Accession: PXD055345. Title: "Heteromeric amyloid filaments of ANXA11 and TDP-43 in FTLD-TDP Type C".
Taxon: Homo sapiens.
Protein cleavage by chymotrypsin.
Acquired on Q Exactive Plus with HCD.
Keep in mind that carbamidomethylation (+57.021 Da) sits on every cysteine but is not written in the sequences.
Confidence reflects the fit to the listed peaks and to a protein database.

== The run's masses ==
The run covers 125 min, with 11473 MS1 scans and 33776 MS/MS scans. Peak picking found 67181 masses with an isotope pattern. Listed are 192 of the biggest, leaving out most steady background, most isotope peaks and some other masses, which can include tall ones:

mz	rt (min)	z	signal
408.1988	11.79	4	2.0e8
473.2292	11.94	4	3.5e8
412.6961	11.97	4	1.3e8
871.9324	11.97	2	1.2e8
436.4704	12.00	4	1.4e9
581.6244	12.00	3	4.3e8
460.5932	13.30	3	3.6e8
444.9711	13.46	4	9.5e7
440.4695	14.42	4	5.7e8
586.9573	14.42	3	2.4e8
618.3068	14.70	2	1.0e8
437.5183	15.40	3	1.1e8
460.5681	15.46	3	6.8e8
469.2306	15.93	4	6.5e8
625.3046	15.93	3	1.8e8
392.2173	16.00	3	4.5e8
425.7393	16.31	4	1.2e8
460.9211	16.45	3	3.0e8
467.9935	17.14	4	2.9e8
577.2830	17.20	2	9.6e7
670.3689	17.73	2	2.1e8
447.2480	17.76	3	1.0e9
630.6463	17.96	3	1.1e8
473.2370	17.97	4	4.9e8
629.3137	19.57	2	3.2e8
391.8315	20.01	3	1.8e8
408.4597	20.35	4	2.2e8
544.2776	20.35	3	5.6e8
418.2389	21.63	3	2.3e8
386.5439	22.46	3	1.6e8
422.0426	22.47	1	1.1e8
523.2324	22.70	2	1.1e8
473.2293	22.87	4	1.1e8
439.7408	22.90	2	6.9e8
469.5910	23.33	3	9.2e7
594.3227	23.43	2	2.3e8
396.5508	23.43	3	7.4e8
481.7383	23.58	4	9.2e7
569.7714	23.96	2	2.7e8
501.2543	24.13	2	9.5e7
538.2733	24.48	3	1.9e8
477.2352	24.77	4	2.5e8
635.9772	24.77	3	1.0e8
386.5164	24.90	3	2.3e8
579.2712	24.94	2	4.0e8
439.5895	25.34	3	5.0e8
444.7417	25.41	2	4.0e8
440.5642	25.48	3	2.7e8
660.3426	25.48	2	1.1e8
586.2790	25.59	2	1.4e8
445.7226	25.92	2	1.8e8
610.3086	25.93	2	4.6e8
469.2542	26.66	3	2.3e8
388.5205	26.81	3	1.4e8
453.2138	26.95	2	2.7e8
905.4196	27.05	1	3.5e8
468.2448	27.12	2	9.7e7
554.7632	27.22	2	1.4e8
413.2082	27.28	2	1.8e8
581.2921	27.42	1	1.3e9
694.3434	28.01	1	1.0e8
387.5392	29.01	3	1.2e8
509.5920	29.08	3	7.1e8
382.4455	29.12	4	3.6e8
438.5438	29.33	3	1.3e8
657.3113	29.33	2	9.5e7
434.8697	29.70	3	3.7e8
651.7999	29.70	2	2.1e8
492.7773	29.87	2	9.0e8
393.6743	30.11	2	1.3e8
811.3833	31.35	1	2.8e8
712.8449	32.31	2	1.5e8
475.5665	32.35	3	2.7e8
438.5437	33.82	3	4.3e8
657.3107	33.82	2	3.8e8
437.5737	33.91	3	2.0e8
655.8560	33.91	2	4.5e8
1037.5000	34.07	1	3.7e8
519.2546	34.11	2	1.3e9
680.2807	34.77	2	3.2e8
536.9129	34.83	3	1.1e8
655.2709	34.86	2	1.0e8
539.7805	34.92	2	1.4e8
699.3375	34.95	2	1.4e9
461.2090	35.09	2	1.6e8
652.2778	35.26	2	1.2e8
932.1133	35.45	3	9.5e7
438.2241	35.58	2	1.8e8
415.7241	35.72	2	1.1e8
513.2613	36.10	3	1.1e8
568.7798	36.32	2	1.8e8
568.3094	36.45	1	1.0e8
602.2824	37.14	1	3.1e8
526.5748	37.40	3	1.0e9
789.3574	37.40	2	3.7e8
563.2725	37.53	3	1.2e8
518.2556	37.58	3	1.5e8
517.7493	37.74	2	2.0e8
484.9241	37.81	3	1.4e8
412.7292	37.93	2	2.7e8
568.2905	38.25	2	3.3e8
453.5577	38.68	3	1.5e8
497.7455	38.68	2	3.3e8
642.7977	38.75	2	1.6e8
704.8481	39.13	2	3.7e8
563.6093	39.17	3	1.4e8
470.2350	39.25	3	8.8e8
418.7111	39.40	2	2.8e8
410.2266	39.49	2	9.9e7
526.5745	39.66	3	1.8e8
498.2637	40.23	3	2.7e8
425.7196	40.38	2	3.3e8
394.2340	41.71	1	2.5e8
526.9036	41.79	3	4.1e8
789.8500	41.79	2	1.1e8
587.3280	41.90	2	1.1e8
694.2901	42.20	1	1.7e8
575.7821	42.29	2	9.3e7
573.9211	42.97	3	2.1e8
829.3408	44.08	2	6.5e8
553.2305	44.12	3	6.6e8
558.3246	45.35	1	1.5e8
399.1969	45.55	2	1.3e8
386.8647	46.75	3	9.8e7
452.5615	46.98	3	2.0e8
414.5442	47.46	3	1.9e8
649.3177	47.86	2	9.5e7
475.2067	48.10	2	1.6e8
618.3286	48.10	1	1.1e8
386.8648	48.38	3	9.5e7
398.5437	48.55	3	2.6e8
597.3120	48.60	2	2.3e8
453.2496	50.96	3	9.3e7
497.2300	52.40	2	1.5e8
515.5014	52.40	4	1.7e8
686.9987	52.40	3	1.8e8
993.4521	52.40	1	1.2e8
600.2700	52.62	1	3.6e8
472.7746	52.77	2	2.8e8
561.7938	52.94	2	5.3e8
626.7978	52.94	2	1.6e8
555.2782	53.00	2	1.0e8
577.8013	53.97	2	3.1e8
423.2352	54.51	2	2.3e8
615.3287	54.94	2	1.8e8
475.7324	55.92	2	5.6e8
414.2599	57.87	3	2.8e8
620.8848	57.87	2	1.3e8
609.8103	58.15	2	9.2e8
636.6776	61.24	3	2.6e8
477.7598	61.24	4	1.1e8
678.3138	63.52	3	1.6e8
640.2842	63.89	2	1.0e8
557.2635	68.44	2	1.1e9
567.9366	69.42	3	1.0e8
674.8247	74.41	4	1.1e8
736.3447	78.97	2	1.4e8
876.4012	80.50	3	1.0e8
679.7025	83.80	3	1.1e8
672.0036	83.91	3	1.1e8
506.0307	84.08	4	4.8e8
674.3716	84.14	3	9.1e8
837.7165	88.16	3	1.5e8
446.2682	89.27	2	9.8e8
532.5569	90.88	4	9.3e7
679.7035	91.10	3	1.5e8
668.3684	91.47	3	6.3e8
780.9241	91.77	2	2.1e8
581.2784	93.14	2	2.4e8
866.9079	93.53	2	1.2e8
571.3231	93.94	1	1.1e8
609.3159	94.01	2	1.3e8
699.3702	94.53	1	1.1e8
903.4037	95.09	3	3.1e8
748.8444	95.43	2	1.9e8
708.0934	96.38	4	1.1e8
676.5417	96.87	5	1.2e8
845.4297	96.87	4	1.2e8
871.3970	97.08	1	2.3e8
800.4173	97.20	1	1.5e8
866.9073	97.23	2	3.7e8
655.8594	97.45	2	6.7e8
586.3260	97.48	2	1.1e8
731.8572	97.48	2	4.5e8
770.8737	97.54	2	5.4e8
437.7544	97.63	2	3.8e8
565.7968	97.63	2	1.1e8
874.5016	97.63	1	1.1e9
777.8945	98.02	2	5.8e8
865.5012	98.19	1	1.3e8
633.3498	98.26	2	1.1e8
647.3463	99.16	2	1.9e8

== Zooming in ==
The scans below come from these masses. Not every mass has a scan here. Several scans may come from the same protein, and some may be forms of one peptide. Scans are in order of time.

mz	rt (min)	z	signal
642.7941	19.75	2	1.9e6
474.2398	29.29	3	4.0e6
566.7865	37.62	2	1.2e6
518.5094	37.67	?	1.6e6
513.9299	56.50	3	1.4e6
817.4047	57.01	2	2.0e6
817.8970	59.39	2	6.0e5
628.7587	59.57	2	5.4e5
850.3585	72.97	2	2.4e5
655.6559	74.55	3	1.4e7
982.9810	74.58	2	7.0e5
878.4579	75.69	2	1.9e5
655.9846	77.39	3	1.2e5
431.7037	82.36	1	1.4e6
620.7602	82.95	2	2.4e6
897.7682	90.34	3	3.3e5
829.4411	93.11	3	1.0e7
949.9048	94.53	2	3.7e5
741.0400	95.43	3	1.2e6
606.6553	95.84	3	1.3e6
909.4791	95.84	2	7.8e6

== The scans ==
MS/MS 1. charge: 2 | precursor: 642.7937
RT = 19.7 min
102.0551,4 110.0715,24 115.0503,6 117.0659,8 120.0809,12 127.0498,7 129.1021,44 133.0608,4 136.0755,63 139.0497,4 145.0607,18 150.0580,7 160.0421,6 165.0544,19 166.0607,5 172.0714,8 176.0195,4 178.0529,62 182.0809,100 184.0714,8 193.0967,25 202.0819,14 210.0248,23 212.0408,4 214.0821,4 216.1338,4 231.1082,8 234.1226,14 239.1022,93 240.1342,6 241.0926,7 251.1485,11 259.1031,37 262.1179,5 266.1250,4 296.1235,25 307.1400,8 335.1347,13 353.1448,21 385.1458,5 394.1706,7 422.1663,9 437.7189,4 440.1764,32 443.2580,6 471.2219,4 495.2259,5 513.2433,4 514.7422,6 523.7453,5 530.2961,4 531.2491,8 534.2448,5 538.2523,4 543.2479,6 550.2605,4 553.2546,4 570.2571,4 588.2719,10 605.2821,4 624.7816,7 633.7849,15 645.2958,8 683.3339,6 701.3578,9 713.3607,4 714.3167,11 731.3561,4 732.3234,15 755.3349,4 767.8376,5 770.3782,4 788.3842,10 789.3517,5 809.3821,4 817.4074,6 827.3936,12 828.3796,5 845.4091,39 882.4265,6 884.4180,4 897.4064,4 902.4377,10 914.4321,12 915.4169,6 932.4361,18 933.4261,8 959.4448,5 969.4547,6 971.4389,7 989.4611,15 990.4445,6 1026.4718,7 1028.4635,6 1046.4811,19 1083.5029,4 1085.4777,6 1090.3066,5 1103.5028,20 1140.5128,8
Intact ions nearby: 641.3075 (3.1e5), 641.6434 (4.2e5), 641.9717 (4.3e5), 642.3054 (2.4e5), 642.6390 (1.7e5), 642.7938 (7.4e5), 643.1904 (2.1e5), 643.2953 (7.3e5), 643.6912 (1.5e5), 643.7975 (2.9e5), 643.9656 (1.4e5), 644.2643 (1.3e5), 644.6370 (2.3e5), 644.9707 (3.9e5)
Proposed sequence: GSGGGSKGGSISGGGY
Confidence: 0.99
Runners-up: -
Protein: Keratin, type II cytoskeletal 2 epidermal (KRT2, P35908) (or a close relative), a common contaminant
Explained peaks:
  115.0503 GG internal
  117.0659 a2
  127.0498 b2-H2O
  136.0755 imm(Y)
  145.0607 b2
  172.0714 GGG internal
  182.0809 y1
  184.0714 b3-H2O
  202.0819 b3
  216.1338 SK internal
  231.1082 a4
  239.1022 y2
  241.0926 b4-H2O
  259.1031 b4
  296.1235 y3
  335.1347 y4-H2O
  353.1448 y4
  385.1458 b6-H2O
  422.1663 y5-H2O
  440.1764 y5
  513.2433 b7-H2O
  514.7422 b14-H2O^2+
  523.7453 b14^2+
  531.2491 b7
  543.2479 b15-H2O^2+
  553.2546 y6
  570.2571 b8-H2O
  588.2719 b8
  605.2821 y15-H2O^2+
  633.7849 parent-H2O^2+
  645.2958 b9
  714.3167 b10-H2O
  732.3234 b10
  827.3936 b11-H2O
  828.3796 b11-NH3
  845.4091 b11
  882.4265 y10
  914.4321 b12-H2O
  915.4169 b12-NH3
  932.4361 b12
  969.4547 y11
  989.4611 b13
  1026.4718 y12
  1028.4635 b14-H2O
  1046.4811 b14
  1083.5029 y13
  1103.5028 b15
  1140.5128 y14

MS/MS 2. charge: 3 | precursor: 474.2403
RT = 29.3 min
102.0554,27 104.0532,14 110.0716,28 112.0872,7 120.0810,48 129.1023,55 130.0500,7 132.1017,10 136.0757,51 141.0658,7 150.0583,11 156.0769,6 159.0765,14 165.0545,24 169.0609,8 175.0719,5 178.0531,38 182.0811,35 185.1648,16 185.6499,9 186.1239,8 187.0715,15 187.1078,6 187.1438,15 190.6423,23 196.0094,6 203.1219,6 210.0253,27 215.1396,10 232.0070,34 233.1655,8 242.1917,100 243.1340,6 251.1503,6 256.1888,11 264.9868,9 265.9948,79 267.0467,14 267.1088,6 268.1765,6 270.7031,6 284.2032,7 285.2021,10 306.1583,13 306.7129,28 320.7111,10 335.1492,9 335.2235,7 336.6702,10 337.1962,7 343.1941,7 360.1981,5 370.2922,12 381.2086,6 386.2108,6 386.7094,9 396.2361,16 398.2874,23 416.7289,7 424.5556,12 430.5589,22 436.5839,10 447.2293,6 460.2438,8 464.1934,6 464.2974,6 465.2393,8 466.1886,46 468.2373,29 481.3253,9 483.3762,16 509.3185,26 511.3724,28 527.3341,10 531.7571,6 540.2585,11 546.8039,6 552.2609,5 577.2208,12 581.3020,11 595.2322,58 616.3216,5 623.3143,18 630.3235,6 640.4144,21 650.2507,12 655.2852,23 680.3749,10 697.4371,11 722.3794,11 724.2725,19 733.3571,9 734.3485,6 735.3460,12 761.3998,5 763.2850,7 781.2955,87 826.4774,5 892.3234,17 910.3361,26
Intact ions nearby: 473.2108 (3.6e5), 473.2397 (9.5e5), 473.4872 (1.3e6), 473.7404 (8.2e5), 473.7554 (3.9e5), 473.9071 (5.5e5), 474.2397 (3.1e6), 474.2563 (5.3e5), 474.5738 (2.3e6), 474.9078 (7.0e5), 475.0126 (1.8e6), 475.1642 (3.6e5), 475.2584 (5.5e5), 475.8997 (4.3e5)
Proposed sequence: RKLLEGEECRM
Confidence: 0.99
Runners-up: -
Protein: Keratin, type II cytoskeletal 2 epidermal (KRT2, P35908) (or a close relative), a common contaminant
Explained peaks:
  102.0554 imm(E)
  104.0532 imm(M)
  112.0872 imm(R-NH3)
  150.0583 y1
  190.6423 b3-H2O^2+
  256.1888 b4^2+
  268.1765 b2-NH3
  285.2021 b2
  306.1583 y2
  320.7111 b5^2+
  370.2922 a3
  398.2874 b3
  466.1886 y3
  468.2373 parent-H2O^3+
  483.3762 a4
  511.3724 b4
  577.2208 y4-H2O
  595.2322 y4
  640.4144 b5
  697.4371 b6
  724.2725 y5
  763.2850 y6-H2O
  781.2955 y6
  826.4774 b7
  892.3234 y7-H2O
  910.3361 y7

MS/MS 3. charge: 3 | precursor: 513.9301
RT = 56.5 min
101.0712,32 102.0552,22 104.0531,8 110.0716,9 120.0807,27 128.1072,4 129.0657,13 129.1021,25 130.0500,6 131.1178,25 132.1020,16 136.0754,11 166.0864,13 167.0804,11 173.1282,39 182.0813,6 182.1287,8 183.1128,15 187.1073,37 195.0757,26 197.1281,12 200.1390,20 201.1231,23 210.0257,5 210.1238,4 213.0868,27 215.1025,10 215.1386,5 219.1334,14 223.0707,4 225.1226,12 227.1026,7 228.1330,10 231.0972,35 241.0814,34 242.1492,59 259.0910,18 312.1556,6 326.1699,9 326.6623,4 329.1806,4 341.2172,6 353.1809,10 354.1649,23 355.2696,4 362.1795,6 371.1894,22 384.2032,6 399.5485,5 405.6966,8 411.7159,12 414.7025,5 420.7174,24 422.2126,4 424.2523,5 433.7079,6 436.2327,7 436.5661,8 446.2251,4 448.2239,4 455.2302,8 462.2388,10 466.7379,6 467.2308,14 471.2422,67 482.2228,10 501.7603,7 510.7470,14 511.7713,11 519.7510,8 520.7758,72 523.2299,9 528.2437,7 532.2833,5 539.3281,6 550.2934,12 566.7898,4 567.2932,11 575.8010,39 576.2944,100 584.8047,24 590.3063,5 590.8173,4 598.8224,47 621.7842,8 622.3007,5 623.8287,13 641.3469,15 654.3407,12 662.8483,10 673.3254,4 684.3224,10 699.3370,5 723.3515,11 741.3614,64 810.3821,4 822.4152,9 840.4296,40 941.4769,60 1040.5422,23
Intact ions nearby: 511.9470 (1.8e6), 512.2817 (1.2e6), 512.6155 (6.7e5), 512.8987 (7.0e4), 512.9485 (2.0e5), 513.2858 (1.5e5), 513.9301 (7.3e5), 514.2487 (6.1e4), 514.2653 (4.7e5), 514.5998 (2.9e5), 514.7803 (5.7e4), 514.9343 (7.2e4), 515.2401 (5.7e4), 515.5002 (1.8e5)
Proposed sequence: EELQVTVGRHGDSL
Confidence: 0.99
Runners-up: -
Protein: Keratin, type II cytoskeletal 2 epidermal (KRT2, P35908) (or a close relative), a common contaminant
Explained peaks:
  101.0712 imm(Q)
  102.0552 a1
  110.0716 imm(H)
  132.1020 y1
  200.1390 QV-CO internal
  201.1231 y2-H2O
  219.1334 y2
  228.1330 QV internal
  231.0972 a2
  241.0814 b2-H2O
  242.1492 LQ internal
  259.0910 b2
  329.1806 QVT internal
  341.2172 LQV internal
  353.1809 ELQ-H2O internal
  354.1649 b3-H2O
  362.1795 y7-H2O^2+
  371.1894 ELQ internal
  411.7159 y8-H2O^2+
  420.7174 y8^2+
  462.2388 y9-H2O^2+
  471.2422 y9^2+
  482.2228 b4-H2O
  511.7713 y10-H2O^2+
  520.7758 y10^2+
  528.2437 y5
  566.7898 b10-NH3^2+
  575.8010 y11-H2O^2+
  576.2944 y11-NH3^2+
  584.8047 y11^2+
  641.3469 y12^2+
  723.3515 y7-H2O
  741.3614 y7
  822.4152 y8-H2O
  840.4296 y8
  941.4769 y9
  1040.5422 y10

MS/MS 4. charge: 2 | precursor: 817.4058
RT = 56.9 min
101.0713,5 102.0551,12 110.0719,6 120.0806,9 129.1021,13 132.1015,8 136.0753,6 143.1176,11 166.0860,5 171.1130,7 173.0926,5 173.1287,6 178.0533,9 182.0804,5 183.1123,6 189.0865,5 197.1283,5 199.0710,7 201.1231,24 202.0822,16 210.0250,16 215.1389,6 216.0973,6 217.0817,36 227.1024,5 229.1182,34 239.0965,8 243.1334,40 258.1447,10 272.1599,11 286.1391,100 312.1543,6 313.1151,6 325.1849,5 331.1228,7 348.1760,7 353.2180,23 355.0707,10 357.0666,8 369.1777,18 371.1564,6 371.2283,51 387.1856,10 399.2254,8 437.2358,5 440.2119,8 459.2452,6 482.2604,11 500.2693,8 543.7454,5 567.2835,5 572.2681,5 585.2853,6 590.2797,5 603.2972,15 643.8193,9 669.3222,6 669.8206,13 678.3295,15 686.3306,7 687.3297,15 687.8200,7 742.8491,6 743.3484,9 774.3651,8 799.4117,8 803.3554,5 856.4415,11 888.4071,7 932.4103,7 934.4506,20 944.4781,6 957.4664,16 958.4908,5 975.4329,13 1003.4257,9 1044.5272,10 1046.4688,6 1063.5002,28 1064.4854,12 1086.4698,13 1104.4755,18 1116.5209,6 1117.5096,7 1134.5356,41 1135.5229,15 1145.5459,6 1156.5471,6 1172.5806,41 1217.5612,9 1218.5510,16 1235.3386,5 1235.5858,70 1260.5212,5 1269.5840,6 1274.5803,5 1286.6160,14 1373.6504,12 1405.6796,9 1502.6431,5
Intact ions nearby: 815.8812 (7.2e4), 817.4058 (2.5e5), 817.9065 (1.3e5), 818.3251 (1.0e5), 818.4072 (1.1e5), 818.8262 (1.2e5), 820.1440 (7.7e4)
Proposed sequence: LDGLTAERTSQNSEL
Confidence: 0.99
Runners-up: -
Protein: Keratin, type II cytoskeletal 2 epidermal (KRT2, P35908) (or a close relative), a common contaminant
Explained peaks:
  101.0713 imm(Q)
  102.0551 imm(E)
  132.1015 y1
  143.1176 GL-CO internal
  171.1130 GL internal
  173.0926 TA internal
  189.0865 TS internal
  197.1283 LT-H2O internal
  199.0710 SE-H2O internal
  201.1231 a2
  202.0822 NS internal
  215.1389 LT internal
  216.0973 SQ internal
  217.0817 SE internal
  229.1182 b2
  243.1334 y2-H2O
  258.1447 a3
  272.1599 GLT internal
  286.1391 b3
  313.1151 NSE-H2O internal
  331.1228 NSE internal
  348.1760 y3
  371.2283 a4
  387.1856 DGLT internal
  399.2254 b4
  482.2604 b5-H2O
  500.2693 b5
  572.2681 y5-H2O
  590.2797 y5
  643.8193 b12^2+
  678.3295 b13-H2O^2+
  687.3297 b13^2+
  742.8491 b14-H2O^2+
  743.3484 b14-NH3^2+
  856.4415 b8
  934.4506 y8
  1044.5272 b10
  1046.4688 y9-NH3
  1063.5002 y9
  1116.5209 y10-H2O
  1117.5096 y10-NH3
  1134.5356 y10
  1172.5806 b11
  1217.5612 y11-H2O
  1218.5510 y11-NH3
  1235.5858 y11
  1269.5840 b12-NH3
  1286.6160 b12
  1373.6504 b13
  1405.6796 y13

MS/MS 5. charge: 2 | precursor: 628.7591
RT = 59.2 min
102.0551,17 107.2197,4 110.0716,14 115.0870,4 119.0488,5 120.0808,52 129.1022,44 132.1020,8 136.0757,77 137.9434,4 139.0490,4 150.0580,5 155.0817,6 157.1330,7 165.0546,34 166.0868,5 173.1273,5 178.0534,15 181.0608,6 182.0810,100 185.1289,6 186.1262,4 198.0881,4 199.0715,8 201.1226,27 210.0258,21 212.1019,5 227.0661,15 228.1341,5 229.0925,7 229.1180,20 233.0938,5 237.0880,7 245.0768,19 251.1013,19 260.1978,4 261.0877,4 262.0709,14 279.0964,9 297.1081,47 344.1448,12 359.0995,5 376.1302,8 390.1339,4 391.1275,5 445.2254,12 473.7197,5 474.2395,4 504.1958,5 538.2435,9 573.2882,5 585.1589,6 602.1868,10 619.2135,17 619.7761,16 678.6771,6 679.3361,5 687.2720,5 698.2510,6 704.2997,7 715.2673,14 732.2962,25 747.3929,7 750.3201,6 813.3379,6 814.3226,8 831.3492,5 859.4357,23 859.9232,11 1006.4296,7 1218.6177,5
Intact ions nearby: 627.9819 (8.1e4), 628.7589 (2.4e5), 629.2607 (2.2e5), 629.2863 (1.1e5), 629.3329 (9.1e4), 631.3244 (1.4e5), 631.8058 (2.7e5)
Proposed sequence: NNM[+15.9949]QDLVEDY
Confidence: 0.99
Runners-up: -
Protein: Keratin, type II cytoskeletal 2 epidermal (KRT2, P35908) (or a close relative), a common contaminant
Explained peaks:
  102.0551 imm(E)
  136.0757 imm(Y)
  182.0810 y1
  229.0925 b2
  279.0964 y2-H2O
  297.1081 y2
  344.1448 VED internal
  359.0995 b3-NH3
  376.1302 b3
  391.1275 M[+15.9949]QD internal
  602.1868 b5-NH3
  619.2135 b5
  704.2997 a6
  715.2673 b6-NH3
  732.2962 b6

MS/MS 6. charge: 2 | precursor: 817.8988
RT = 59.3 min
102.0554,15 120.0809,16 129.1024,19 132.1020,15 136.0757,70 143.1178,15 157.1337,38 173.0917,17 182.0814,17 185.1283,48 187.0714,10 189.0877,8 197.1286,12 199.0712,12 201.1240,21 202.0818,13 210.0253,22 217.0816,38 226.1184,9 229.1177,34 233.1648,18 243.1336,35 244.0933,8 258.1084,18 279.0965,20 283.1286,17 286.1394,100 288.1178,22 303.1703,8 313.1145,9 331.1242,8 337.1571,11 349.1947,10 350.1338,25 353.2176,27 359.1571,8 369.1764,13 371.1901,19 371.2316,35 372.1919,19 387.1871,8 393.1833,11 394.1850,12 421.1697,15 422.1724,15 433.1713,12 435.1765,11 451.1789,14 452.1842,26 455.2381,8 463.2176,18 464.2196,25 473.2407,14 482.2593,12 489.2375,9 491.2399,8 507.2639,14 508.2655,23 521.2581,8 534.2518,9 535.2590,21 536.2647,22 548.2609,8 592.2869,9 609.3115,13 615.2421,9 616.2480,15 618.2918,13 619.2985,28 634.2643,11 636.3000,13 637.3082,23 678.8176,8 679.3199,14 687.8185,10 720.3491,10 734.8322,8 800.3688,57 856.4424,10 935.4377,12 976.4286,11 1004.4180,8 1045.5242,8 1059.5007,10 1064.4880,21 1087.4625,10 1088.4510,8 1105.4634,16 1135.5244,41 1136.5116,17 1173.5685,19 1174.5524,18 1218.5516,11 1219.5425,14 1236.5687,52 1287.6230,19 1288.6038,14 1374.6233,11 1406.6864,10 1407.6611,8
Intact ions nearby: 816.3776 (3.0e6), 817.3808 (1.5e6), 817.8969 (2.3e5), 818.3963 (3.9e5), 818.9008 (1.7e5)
Compared with scan 4, the neutral mass is about 0.99 Da heavier. The peaks in common include scan 4's b2, b3, b8 and y1. Shifted by that mass, divided by the ion's charge: scan 4's b11 to 1173.5685, b12 to 1287.6230, b13 to 1374.6233, b13^2+ to 687.8185, y8 to 935.4377.
Proposed sequence: LDGLTAERTSQ[+0.9840]NSEL
Confidence: 0.70
Runners-up: LDGLTAERTSQN[+0.9840]SEL, probability 0.10
Same sequence; the site is what is uncertain.
Protein: Keratin, type II cytoskeletal 2 epidermal (KRT2, P35908) (or a close relative), a common contaminant, if the peptide is right
Explained peaks for the leading candidate:
  102.0554 imm(E)
  132.1020 y1
  201.1240 a2
  229.1177 b2
  243.1336 y2-H2O
  286.1394 b3
  313.1145 SQ[+0.9840]N-H2O internal
  331.1242 SQ[+0.9840]N internal
  387.1871 DGLT internal
  482.2593 b5-H2O
  678.8176 b13-H2O^2+
  679.3199 b13-NH3^2+
  687.8185 b13^2+
  856.4424 b8
  935.4377 y8
  1064.4880 y9
  1135.5244 y10
  1173.5685 b11
  1218.5516 y11-H2O
  1219.5425 y11-NH3
  1236.5687 y11
  1287.6230 b12
  1374.6233 b13
  1406.6864 y13

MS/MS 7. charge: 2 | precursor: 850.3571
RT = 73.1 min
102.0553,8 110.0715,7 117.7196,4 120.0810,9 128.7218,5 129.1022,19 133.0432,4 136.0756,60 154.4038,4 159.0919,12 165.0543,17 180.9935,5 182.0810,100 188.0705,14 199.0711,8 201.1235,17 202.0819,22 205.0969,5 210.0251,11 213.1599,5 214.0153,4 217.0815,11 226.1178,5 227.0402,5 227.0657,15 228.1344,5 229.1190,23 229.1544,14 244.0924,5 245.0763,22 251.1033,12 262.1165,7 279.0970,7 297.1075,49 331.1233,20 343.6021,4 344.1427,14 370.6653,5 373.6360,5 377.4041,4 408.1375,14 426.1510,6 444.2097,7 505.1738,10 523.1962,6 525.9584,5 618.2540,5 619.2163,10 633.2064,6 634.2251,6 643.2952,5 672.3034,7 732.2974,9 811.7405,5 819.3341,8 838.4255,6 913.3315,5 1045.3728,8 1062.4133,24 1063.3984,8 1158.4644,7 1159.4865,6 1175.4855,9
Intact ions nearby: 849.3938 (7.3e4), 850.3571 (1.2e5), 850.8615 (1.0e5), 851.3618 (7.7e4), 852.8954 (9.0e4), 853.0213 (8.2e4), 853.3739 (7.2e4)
Relative to scan 5, this peptide measures about 443.20 Da heavier. The peaks in common include scan 5's y1 and y2. Shifted by that mass: scan 5's b2 to 672.3034 (b6 here), b3 to 819.3341 (b7 here), b5 to 1062.4133 (b9 here), b6 to 1175.4855 (b10 here).
Proposed sequence: NSELNNM[+15.9949]QDLVEDY
Confidence: 0.99
Runners-up: -
Protein: Keratin, type II cytoskeletal 2 epidermal (KRT2, P35908) (or a close relative), a common contaminant
Explained peaks:
  102.0553 imm(E)
  136.0756 imm(Y)
  182.0810 y1
  199.0711 SE-H2O internal
  201.1235 DL-CO internal
  202.0819 b2
  213.1599 LV internal
  217.0815 SE internal
  227.0657 ED-H2O internal
  228.1344 LN internal
  229.1190 DL internal
  244.0924 QD internal
  245.0763 ED internal
  279.0970 y2-H2O
  297.1075 y2
  331.1233 b3
  344.1427 VED internal
  408.1375 y3-H2O
  426.1510 y3
  444.2097 b4
  505.1738 NM[+15.9949]QD internal
  672.3034 b6
  819.3341 b7
  1045.3728 b9-NH3
  1062.4133 b9
  1158.4644 b10-NH3
  1175.4855 b10

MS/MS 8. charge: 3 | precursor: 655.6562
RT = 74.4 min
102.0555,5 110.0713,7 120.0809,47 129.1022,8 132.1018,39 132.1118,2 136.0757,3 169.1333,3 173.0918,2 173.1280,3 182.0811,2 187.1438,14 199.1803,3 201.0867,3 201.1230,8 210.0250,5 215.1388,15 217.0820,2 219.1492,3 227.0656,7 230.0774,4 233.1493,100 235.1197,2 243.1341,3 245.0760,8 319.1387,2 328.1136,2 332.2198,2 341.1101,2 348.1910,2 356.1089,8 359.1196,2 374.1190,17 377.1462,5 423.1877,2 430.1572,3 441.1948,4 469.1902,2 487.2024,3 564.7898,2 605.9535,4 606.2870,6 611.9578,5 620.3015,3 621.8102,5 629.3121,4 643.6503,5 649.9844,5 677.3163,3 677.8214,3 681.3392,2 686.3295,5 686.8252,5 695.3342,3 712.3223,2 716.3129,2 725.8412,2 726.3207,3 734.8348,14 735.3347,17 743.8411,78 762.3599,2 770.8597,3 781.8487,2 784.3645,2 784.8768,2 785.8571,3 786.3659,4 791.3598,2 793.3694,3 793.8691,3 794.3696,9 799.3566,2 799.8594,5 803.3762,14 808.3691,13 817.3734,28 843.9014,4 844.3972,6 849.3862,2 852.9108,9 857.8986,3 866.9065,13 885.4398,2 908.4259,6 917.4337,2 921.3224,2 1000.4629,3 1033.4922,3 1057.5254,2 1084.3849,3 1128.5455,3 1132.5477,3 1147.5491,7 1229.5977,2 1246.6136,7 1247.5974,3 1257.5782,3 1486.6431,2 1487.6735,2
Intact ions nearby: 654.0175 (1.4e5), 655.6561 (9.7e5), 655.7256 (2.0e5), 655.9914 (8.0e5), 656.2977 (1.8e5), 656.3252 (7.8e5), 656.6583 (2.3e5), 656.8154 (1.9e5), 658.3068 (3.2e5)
Proposed sequence: EDEINKRTAAENDFVTL
Confidence: 0.99
Runners-up: -
Protein: Keratin, type II cytoskeletal 2 epidermal (KRT2, P35908) (or a close relative), a common contaminant
Explained peaks:
  102.0555 a1
  120.0809 imm(F)
  132.1018 y1
  173.0918 TA internal
  173.1280 VT-CO internal
  201.0867 AE internal
  201.1230 VT internal
  215.1388 y2-H2O
  217.0820 a2
  227.0656 b2-H2O
  230.0774 ND internal
  233.1493 y2
  243.1341 EI internal
  245.0760 b2
  332.2198 y3
  341.1101 END-H2O internal
  348.1910 FVT internal
  356.1089 b3-H2O
  359.1196 END internal
  374.1190 b3
  377.1462 NDF internal
  430.1572 AEND internal
  469.1902 b4-H2O
  487.2024 b4
  564.7898 b10^2+
  620.3015 b11-H2O^2+
  629.3121 b11^2+
  649.9844 parent-NH3^3+
  677.3163 b12-H2O^2+
  677.8214 b12-NH3^2+
  686.3295 b12^2+
  686.8252 b12^2+ M+1
  712.3223 b6-NH3
  734.8348 b13-H2O^2+
  735.3347 b13-NH3^2+
  743.8411 b13^2+
  808.3691 b14-H2O^2+
  817.3734 b14^2+
  857.8986 b15-H2O^2+
  866.9065 b15^2+
  885.4398 b7
  908.4259 y8
  917.4337 b16^2+
  1057.5254 b9

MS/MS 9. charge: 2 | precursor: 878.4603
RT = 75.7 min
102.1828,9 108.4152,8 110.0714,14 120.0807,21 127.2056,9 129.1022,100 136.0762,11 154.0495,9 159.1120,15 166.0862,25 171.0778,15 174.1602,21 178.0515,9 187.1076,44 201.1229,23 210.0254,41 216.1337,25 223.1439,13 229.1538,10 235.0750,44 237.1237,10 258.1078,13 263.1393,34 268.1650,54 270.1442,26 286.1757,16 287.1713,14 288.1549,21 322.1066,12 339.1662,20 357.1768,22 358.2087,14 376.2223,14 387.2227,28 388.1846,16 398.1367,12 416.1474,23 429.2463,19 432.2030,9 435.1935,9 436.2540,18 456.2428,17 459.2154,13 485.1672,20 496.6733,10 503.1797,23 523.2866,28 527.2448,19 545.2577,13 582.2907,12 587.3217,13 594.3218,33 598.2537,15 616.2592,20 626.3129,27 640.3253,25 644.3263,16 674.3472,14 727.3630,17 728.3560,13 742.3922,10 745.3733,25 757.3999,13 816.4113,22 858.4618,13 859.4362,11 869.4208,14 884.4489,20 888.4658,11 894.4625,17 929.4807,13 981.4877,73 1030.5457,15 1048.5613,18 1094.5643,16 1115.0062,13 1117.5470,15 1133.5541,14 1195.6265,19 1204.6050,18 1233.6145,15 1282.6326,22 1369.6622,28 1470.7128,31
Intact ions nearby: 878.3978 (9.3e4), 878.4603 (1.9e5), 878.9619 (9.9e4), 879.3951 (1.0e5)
Proposed sequence: VSVTSSTISSNVASKAAF
Confidence: 0.99
Runners-up: -
Protein: Keratin, type II cytoskeletal 2 epidermal (KRT2, P35908) (or a close relative), a common contaminant
Explained peaks:
  120.0807 imm(F)
  159.1120 a2
  166.0862 y1
  187.1076 b2
  237.1237 y2
  268.1650 b3-H2O
  270.1442 SVT-H2O internal
  286.1757 b3
  287.1713 ASK internal
  288.1549 SVT internal
  358.2087 ASKA internal
  387.2227 b4
  388.1846 SSNV internal
  436.2540 y4
  456.2428 b5-H2O
  523.2866 y5
  594.3218 y6
  644.3263 b7-H2O
  727.3630 y15-NH3^2+
  757.3999 b8-H2O
  894.4625 y9
  981.4877 y10
  1094.5643 y11
  1195.6265 y12
  1233.6145 b13

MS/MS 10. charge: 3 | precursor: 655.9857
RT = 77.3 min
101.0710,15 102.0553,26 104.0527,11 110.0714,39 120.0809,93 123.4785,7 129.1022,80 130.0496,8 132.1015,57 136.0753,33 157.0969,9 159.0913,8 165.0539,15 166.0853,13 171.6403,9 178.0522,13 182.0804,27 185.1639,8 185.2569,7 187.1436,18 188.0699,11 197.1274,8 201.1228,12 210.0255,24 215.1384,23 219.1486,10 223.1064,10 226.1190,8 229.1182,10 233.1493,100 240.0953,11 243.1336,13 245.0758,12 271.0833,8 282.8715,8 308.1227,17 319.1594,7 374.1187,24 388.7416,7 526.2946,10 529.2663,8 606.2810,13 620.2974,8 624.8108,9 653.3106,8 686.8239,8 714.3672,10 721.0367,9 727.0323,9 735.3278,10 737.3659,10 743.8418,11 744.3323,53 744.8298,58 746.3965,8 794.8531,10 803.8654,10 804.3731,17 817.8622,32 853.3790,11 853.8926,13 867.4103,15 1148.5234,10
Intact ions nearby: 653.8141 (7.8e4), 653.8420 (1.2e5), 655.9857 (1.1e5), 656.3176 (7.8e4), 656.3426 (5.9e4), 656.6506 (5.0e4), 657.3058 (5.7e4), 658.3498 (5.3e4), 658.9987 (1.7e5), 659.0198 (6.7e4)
Against scan 8, the neutral mass is about 0.99 Da heavier. Recurring here: that scan's b2, b3, y1 and y2. Shifted by that mass, divided by the ion's charge: that scan's b12^2+ to 686.8239, b13^2+ to 744.3323, b14^2+ to 817.8622.
Proposed sequence: EDEINKRTAAEN[+0.9840]DFVTL
Confidence: 0.90
Runners-up: EDEIN[+0.9840]KRTAAENDFVTL, probability 0.05
Same sequence; the site is what is uncertain.
Protein: Keratin, type II cytoskeletal 2 epidermal (KRT2, P35908) (or a close relative), a common contaminant
Explained peaks for the leading candidate:
  102.0553 a1
  120.0809 imm(F)
  132.1015 y1
  215.1384 y2-H2O
  233.1493 y2
  245.0758 b2
  374.1187 b3
  529.2663 b9^2+
  620.2974 b11-H2O^2+
  686.8239 b12^2+
  735.3278 b13-H2O^2+
  744.3323 b13^2+
  744.8298 b13^2+ M+1
  817.8622 b14^2+

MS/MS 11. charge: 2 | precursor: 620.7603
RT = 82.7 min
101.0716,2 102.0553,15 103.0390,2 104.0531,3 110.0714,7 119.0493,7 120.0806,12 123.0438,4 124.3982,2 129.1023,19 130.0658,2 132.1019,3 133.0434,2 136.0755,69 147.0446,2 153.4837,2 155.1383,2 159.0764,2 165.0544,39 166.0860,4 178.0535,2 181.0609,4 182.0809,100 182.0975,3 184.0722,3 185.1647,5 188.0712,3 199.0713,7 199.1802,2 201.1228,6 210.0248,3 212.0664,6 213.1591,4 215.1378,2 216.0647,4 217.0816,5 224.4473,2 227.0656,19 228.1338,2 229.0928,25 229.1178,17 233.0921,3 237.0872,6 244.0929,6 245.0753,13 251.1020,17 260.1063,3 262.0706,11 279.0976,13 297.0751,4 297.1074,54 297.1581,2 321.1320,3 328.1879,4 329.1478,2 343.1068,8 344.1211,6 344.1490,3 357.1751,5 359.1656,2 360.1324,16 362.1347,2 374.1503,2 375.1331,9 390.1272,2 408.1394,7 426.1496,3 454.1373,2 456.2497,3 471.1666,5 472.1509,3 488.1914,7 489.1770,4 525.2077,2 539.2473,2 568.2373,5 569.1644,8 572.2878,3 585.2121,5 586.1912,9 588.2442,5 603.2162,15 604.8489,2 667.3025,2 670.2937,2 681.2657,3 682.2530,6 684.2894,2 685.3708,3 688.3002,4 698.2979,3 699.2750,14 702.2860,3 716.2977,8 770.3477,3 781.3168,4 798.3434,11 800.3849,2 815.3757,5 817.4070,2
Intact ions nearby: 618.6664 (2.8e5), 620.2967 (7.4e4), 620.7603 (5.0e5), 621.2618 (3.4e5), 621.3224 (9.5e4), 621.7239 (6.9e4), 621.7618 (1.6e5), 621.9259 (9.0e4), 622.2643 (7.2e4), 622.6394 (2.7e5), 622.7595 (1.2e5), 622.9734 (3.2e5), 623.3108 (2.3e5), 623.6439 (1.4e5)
Against scan 5, the neutral mass is about 16.00 Da lighter. The peaks in common include that scan's b2, y1 and y2. Moved by the same mass: scan 5's b3 to 360.1324, b5 to 603.2162, b6 to 716.2977.
Proposed sequence: NNMQDLVEDY
Confidence: 0.99
Runners-up: -
Protein: Keratin, type II cytoskeletal 2 epidermal (KRT2, P35908) (or a close relative), a common contaminant
Explained peaks:
  101.0716 imm(Q)
  102.0553 imm(E)
  104.0531 imm(M)
  136.0755 imm(Y)
  182.0809 y1
  185.1647 LV-CO internal
  201.1228 DL-CO internal
  212.0664 b2-NH3
  213.1591 LV internal
  217.0816 ED-CO internal
  227.0656 ED-H2O internal
  229.0928 b2
  229.1178 DL internal
  244.0929 QD internal
  245.0753 ED internal
  260.1063 MQ internal
  279.0976 y2-H2O
  297.1074 y2
  328.1879 DLV internal
  343.1068 b3-NH3
  357.1751 QDL internal
  360.1324 b3
  374.1503 NMQ internal
  375.1331 MQD internal
  408.1394 y3-H2O
  426.1496 y3
  471.1666 b4-NH3
  488.1914 b4
  489.1770 NMQD internal
  585.2121 b5-H2O
  586.1912 b5-NH3
  603.2162 b5
  698.2979 b6-H2O
  699.2750 b6-NH3
  716.2977 b6
  798.3434 b7-NH3
  815.3757 b7

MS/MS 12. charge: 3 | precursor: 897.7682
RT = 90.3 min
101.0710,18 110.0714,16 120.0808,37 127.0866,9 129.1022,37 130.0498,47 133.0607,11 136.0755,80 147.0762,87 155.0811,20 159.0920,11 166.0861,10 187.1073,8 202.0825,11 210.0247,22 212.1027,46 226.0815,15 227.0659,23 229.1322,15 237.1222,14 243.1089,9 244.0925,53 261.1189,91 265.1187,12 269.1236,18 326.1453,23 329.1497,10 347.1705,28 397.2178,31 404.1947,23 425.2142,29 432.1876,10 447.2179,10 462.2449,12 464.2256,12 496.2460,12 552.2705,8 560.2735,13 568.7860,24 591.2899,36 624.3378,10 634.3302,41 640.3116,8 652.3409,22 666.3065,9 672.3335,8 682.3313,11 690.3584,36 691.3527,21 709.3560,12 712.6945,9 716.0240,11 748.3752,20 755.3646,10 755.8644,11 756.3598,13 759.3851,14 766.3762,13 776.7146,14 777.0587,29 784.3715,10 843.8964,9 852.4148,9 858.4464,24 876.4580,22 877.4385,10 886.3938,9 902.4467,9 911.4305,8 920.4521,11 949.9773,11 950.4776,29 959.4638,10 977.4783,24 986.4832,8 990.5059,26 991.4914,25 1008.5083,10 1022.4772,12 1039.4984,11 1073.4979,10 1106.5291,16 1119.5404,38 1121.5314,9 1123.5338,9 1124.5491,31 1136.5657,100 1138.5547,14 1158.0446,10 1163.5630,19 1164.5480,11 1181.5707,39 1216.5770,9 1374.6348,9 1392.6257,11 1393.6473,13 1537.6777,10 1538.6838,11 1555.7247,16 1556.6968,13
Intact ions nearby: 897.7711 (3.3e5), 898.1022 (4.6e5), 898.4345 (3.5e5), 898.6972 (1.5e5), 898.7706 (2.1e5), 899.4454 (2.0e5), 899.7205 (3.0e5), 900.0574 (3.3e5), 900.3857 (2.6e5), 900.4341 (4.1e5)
Proposed sequence: GGPGGVGGLGGPGGFGPGGYPGGIHEVSVNQ
Confidence: 0.99
Runners-up: -
Protein: Keratin, type II cytoskeletal 2 epidermal (KRT2, P35908) (or a close relative), a common contaminant
Explained peaks:
  101.0710 imm(Q)
  110.0714 imm(H)
  120.0808 imm(F)
  127.0866 GP-CO internal
  130.0498 y1-NH3
  136.0755 imm(Y)
  147.0762 y1
  155.0811 GP internal
  187.1073 VS internal
  212.1027 b3
  243.1089 y2-H2O
  244.0925 y2-NH3
  261.1189 y2
  269.1236 b4
  326.1453 b5
  397.2178 a6
  425.2142 b6
  447.2179 y4
  462.2449 PGGIH internal
  464.2256 b7-H2O
  560.2735 y11-NH3^2+
  568.7860 y11^2+
  591.2899 PGGIHE internal
  634.3302 b9-H2O
  652.3409 b9
  691.3527 b10-H2O
  709.3560 b10
  748.3752 b11-H2O
  755.8644 y15^2+
  756.3598 y15^2+ M+1
  766.3762 b11
  784.3715 y16^2+
  902.4467 b13-H2O
  920.4521 b13
  959.4638 b14-H2O
  977.4783 b14
  1022.4772 y10-NH3
  1073.4979 b26^2+
  1106.5291 b15-H2O
  1119.5404 y11-NH3
  1124.5491 b15
  1136.5657 y11
  1163.5630 b16-H2O
  1181.5707 b16
  1374.6348 b19-H2O
  1555.7247 b20

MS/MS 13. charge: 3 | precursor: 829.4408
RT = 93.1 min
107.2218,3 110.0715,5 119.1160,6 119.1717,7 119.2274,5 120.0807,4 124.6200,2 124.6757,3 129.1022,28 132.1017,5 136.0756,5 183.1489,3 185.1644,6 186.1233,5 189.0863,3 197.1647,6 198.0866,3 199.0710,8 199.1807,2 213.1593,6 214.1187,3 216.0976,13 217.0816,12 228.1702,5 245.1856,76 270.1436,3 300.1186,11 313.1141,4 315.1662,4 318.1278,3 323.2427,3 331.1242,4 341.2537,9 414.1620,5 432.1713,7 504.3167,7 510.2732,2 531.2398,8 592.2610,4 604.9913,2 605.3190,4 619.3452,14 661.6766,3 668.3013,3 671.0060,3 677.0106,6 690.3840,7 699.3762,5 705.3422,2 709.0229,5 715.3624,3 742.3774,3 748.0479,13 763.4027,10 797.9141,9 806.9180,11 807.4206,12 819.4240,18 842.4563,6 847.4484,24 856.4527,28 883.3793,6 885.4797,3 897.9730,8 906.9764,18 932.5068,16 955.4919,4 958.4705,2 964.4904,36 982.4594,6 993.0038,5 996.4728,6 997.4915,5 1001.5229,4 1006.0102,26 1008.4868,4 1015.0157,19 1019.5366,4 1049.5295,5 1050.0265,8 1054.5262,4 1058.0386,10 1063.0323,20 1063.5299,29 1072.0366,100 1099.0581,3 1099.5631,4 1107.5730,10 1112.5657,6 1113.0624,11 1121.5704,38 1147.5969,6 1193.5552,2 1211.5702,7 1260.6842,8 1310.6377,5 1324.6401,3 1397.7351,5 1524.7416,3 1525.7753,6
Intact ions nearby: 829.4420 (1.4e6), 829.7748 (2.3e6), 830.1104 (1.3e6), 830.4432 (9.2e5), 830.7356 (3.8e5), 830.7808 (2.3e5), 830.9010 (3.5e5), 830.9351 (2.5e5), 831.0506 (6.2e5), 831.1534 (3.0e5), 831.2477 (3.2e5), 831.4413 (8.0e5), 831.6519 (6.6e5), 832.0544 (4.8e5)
Proposed sequence: KVLYDAEISQIHQSVTDTNVIL
Confidence: 0.99
Runners-up: -
Protein: Keratin, type II cytoskeletal 2 epidermal (KRT2, P35908) (or a close relative), a common contaminant
Explained peaks:
  110.0715 imm(H)
  132.1017 y1
  136.0756 imm(Y)
  185.1644 VL-CO internal
  186.1233 NV-CO internal
  189.0863 TD-CO internal
  198.0866 SQ-H2O internal
  199.0710 TD-H2O internal
  213.1593 VL internal
  214.1187 NV internal
  216.0976 SQ internal
  217.0816 TD internal
  228.1702 b2
  245.1856 y2
  300.1186 TDT-H2O internal
  313.1141 DTN-H2O internal
  315.1662 QSV internal
  318.1278 TDT internal
  323.2427 b3-H2O
  331.1242 DTN internal
  341.2537 b3
  432.1713 TDTN internal
  504.3167 b4
  510.2732 b9^2+
  619.3452 b5
  690.3840 b6
  699.3762 b12^2+
  763.4027 b13^2+
  797.9141 b14-H2O^2+
  806.9180 b14^2+
  807.4206 b14^2+ M+1
  819.4240 b7
  847.4484 b15-H2O^2+
  856.4527 b15^2+
  897.9730 b16-H2O^2+
  906.9764 b16^2+
  932.5068 b8
  955.4919 b17-H2O^2+
  964.4904 b17^2+
  1001.5229 b9-H2O
  1006.0102 b18-H2O^2+
  1015.0157 b18^2+
  1019.5366 b9
  1063.0323 b19-H2O^2+
  1063.5299 b19-NH3^2+
  1072.0366 b19^2+
  1112.5657 b20-H2O^2+
  1113.0624 b20-NH3^2+
  1121.5704 b20^2+
  1147.5969 b10
  1260.6842 b11
  1397.7351 b12

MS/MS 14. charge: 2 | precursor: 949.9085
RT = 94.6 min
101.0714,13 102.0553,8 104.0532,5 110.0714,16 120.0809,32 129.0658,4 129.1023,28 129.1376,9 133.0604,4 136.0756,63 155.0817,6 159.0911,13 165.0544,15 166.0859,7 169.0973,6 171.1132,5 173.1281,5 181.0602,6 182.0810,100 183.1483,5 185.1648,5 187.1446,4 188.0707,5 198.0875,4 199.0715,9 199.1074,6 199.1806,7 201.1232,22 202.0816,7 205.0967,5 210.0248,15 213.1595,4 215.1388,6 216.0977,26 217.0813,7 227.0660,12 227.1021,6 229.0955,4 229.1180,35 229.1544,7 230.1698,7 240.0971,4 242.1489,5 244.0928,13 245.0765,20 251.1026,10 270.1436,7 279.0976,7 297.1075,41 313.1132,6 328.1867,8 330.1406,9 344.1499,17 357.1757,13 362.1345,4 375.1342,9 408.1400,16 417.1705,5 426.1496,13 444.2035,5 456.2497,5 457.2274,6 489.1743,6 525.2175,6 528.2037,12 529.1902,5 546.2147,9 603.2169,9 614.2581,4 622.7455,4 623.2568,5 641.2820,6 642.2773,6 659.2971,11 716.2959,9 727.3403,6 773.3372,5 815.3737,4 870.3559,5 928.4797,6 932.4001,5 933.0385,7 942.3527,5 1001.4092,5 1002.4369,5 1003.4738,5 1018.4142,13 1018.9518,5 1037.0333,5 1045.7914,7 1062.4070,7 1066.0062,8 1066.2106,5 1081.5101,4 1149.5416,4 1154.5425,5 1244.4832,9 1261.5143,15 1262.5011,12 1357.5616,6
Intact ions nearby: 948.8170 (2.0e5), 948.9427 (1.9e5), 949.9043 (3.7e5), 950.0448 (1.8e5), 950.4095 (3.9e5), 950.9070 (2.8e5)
Relative to scan 11, this peptide measures about 658.30 Da heavier. The peaks in common include scan 11's y1, y2 and y3. Shifted by that mass: that scan's b3 to 1018.4142 (b9 here), b5 to 1261.5143 (b11 here).
Proposed sequence: SQNSELNNMQDLVEDY
Confidence: 0.99
Runners-up: -
Protein: Keratin, type II cytoskeletal 2 epidermal (KRT2, P35908) (or a close relative), a common contaminant
Explained peaks:
  101.0714 imm(Q)
  102.0553 imm(E)
  104.0532 imm(M)
  136.0756 imm(Y)
  182.0810 y1
  185.1648 LV-CO internal
  198.0875 b2-H2O
  199.0715 b2-NH3
  201.1232 DL-CO internal
  202.0816 NS internal
  213.1595 LV internal
  216.0977 b2
  217.0813 SE internal
  227.0660 ED-H2O internal
  229.1180 DL internal
  244.0928 QD internal
  245.0765 ED internal
  279.0976 y2-H2O
  297.1075 y2
  313.1132 b3-NH3
  328.1867 DLV internal
  330.1406 b3
  357.1757 ELN internal
  375.1342 MQD internal
  408.1400 y3-H2O
  417.1705 b4
  426.1496 y3
  457.2274 DLVE internal
  489.1743 NMQD internal
  525.2175 y4
  528.2037 b5-H2O
  529.1902 b5-NH3
  546.2147 b5
  641.2820 b6-H2O
  642.2773 b6-NH3
  659.2971 b6
  773.3372 b7
  870.3559 b8-NH3
  1018.4142 b9
  1244.4832 b11-NH3
  1261.5143 b11
  1357.5616 b12-NH3

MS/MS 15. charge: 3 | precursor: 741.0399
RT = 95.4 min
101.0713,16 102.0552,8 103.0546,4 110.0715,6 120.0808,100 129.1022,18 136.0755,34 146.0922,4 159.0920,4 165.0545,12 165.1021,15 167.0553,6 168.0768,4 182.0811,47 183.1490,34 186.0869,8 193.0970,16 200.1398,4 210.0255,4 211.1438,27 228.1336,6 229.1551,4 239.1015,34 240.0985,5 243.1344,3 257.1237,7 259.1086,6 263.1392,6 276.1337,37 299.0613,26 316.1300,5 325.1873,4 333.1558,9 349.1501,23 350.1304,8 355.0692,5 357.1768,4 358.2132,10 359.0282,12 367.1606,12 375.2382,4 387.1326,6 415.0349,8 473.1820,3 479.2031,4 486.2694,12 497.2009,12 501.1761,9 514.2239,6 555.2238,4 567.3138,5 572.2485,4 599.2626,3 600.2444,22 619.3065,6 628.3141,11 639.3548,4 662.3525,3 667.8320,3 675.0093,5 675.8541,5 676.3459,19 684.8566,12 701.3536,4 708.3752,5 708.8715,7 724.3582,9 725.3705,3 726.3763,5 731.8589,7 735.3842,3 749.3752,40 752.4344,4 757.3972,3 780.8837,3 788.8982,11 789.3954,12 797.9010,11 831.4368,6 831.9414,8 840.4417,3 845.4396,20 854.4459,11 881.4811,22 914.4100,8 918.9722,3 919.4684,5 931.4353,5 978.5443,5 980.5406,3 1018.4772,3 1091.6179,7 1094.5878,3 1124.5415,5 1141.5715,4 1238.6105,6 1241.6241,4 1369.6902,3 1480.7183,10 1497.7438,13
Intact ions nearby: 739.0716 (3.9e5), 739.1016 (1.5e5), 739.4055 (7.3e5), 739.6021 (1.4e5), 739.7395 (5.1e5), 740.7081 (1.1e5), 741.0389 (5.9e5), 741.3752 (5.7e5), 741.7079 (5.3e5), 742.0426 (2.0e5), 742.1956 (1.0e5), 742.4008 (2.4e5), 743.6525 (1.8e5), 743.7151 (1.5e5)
Proposed sequence: QQM[+15.9949]NVGTRPINLEPIFQGY
Confidence: 0.99
Runners-up: -
Protein: Keratin, type II cytoskeletal 2 epidermal (KRT2, P35908) (or a close relative), a common contaminant
Explained peaks:
  101.0713 a1
  102.0552 imm(E)
  120.0808 imm(F)
  136.0755 imm(Y)
  182.0811 y1
  183.1490 PI-CO internal
  186.0869 QG internal
  200.1398 IN-CO internal
  211.1438 PI internal
  228.1336 IN internal
  239.1015 y2
  240.0985 b2-NH3
  243.1344 LE internal
  257.1237 b2
  276.1337 FQ internal
  325.1873 PIN internal
  333.1558 FQG internal
  349.1501 y3-H2O
  350.1304 y3-NH3
  357.1768 NLE internal
  358.2132 PIF internal
  367.1606 y3
  387.1326 b3-NH3
  486.2694 PIFQ internal
  497.2009 y4-NH3
  501.1761 b4-NH3
  514.2239 y4
  567.3138 PINLE internal
  599.2626 b5-H2O
  600.2444 b5-NH3
  619.3065 b11-H2O^2+
  628.3141 b11^2+
  675.8541 b12-H2O^2+
  676.3459 b12-NH3^2+
  684.8566 b12^2+
  724.3582 y6
  749.3752 b13^2+
  788.8982 b14-H2O^2+
  789.3954 b14-NH3^2+
  797.9010 b14^2+
  845.4396 b15-H2O^2+
  854.4459 b15^2+
  914.4100 b8-NH3
  918.9722 b16-H2O^2+
  919.4684 b16-NH3^2+
  931.4353 b8
  1124.5415 b10-NH3
  1141.5715 b10
  1238.6105 b11-NH3
  1480.7183 b13-NH3
  1497.7438 b13

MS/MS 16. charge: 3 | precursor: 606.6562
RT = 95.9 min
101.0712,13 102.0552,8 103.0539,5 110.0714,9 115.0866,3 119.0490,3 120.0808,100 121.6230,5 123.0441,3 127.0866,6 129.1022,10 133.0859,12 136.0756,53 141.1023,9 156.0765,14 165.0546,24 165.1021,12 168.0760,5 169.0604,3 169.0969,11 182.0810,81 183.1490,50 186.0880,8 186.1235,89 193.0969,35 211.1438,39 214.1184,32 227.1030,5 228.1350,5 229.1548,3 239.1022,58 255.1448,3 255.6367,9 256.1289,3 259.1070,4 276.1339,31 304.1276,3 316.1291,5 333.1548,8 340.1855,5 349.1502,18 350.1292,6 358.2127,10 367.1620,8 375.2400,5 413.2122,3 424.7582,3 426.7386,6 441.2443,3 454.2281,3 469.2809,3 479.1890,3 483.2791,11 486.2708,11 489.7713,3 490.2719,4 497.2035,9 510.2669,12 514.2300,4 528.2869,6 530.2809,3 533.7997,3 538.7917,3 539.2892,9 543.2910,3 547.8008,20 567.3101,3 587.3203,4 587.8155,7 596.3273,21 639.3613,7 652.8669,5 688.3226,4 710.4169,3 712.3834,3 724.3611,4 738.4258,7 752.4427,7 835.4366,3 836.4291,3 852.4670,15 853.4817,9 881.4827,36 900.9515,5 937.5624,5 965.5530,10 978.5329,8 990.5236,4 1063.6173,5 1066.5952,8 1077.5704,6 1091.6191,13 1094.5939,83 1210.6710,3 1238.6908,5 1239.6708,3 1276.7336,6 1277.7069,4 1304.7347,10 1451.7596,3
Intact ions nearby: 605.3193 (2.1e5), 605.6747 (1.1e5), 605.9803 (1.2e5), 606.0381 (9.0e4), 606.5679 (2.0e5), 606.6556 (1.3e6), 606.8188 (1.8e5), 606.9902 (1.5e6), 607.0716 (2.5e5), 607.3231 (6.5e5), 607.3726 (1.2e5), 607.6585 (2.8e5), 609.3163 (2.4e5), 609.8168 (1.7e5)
Against scan 15, this peptide measures about 403.15 Da lighter. The peaks in common include that scan's y1, y2, y3, y4 and y6. Shifted by that mass, divided by the ion's charge: scan 15's b8 to 528.2869 (b5 here), b10 to 738.4258 (b7 here), b11^2+ to 426.7386 (b8^2+ here), b12^2+ to 483.2791 (b9^2+ here), b13 to 1094.5939 (b10 here).
Proposed sequence: NVGTRPINLEPIFQGY
Confidence: 0.99
Runners-up: -
Protein: Keratin, type II cytoskeletal 2 epidermal (KRT2, P35908) (or a close relative), a common contaminant
Explained peaks:
  101.0712 imm(Q)
  102.0552 imm(E)
  120.0808 imm(F)
  136.0756 imm(Y)
  182.0810 y1
  183.1490 PI-CO internal
  186.0880 QG internal
  186.1235 a2
  211.1438 PI internal
  214.1184 b2
  227.1030 EP internal
  228.1350 IN internal
  239.1022 y2
  276.1339 FQ internal
  333.1548 FQG internal
  340.1855 LEP internal
  349.1502 y3-H2O
  358.2127 PIF internal
  367.1620 y3
  426.7386 b8^2+
  454.2281 NLEP internal
  483.2791 b9^2+
  486.2708 PIFQ internal
  497.2035 y4-NH3
  514.2300 y4
  528.2869 b5
  538.7917 b10-H2O^2+
  539.2892 b10-NH3^2+
  543.2910 PIFQG internal
  547.8008 b10^2+
  567.3101 PINLE internal
  587.3203 b11-H2O^2+
  587.8155 b11-NH3^2+
  596.3273 b11^2+
  652.8669 b12^2+
  724.3611 y6
  738.4258 b7
  835.4366 b8-NH3
  852.4670 b8
  937.5624 a9
  965.5530 b9
  1066.5952 a10
  1077.5704 b10-NH3
  1094.5939 b10
  1276.7336 a12
  1304.7347 b12

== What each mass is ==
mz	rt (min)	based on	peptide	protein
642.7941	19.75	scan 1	GSGGGSKGGSISGGGY	KRT2 (or a close relative), a contaminant
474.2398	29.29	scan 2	RKLLEGEECRM	KRT2 (or a close relative), a contaminant
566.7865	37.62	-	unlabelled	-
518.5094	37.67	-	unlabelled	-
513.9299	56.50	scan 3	EELQVTVGRHGDSL	KRT2 (or a close relative), a contaminant
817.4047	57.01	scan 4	LDGLTAERTSQNSEL	KRT2 (or a close relative), a contaminant
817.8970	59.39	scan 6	LDGLTAERTSQ[+0.9840]NSEL (uncertain)	KRT2 (or a close relative), a contaminant, if the peptide is right
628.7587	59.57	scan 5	NNM[+15.9949]QDLVEDY	KRT2 (or a close relative), a contaminant
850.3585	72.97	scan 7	NSELNNM[+15.9949]QDLVEDY	KRT2 (or a close relative), a contaminant
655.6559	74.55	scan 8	EDEINKRTAAENDFVTL	KRT2 (or a close relative), a contaminant
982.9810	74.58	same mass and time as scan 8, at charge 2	EDEINKRTAAENDFVTL	KRT2 (or a close relative), a contaminant
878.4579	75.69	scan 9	VSVTSSTISSNVASKAAF	KRT2 (or a close relative), a contaminant
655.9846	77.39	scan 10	EDEINKRTAAEN[+0.9840]DFVTL (site uncertain)	KRT2 (or a close relative), a contaminant
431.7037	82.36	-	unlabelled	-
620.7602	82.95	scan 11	NNMQDLVEDY	KRT2 (or a close relative), a contaminant
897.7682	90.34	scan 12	GGPGGVGGLGGPGGFGPGGYPGGIHEVSVNQ	KRT2 (or a close relative), a contaminant
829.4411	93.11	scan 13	KVLYDAEISQIHQSVTDTNVIL	KRT2 (or a close relative), a contaminant
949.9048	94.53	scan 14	SQNSELNNMQDLVEDY	KRT2 (or a close relative), a contaminant
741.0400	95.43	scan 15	QQM[+15.9949]NVGTRPINLEPIFQGY	KRT2 (or a close relative), a contaminant
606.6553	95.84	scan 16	NVGTRPINLEPIFQGY	KRT2 (or a close relative), a contaminant
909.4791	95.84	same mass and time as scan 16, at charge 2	NVGTRPINLEPIFQGY	KRT2 (or a close relative), a contaminant

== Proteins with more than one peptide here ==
- Scans 1, 2, 3, 4, 5, 7, 8, 9, 10, 11, 12, 13, 14, 15 and 16: 13 peptides of Keratin, type II cytoskeletal 2 epidermal (KRT2, P35908), a common contaminant. These scans cover residues 127-157, 214-232, 240-264, 269-285, 314-335, 376-389, 481-491, 501-518 and 574-589 of its 639 residues. 1 of the peptides could also come from a close relative. Scan 6 may belong here too.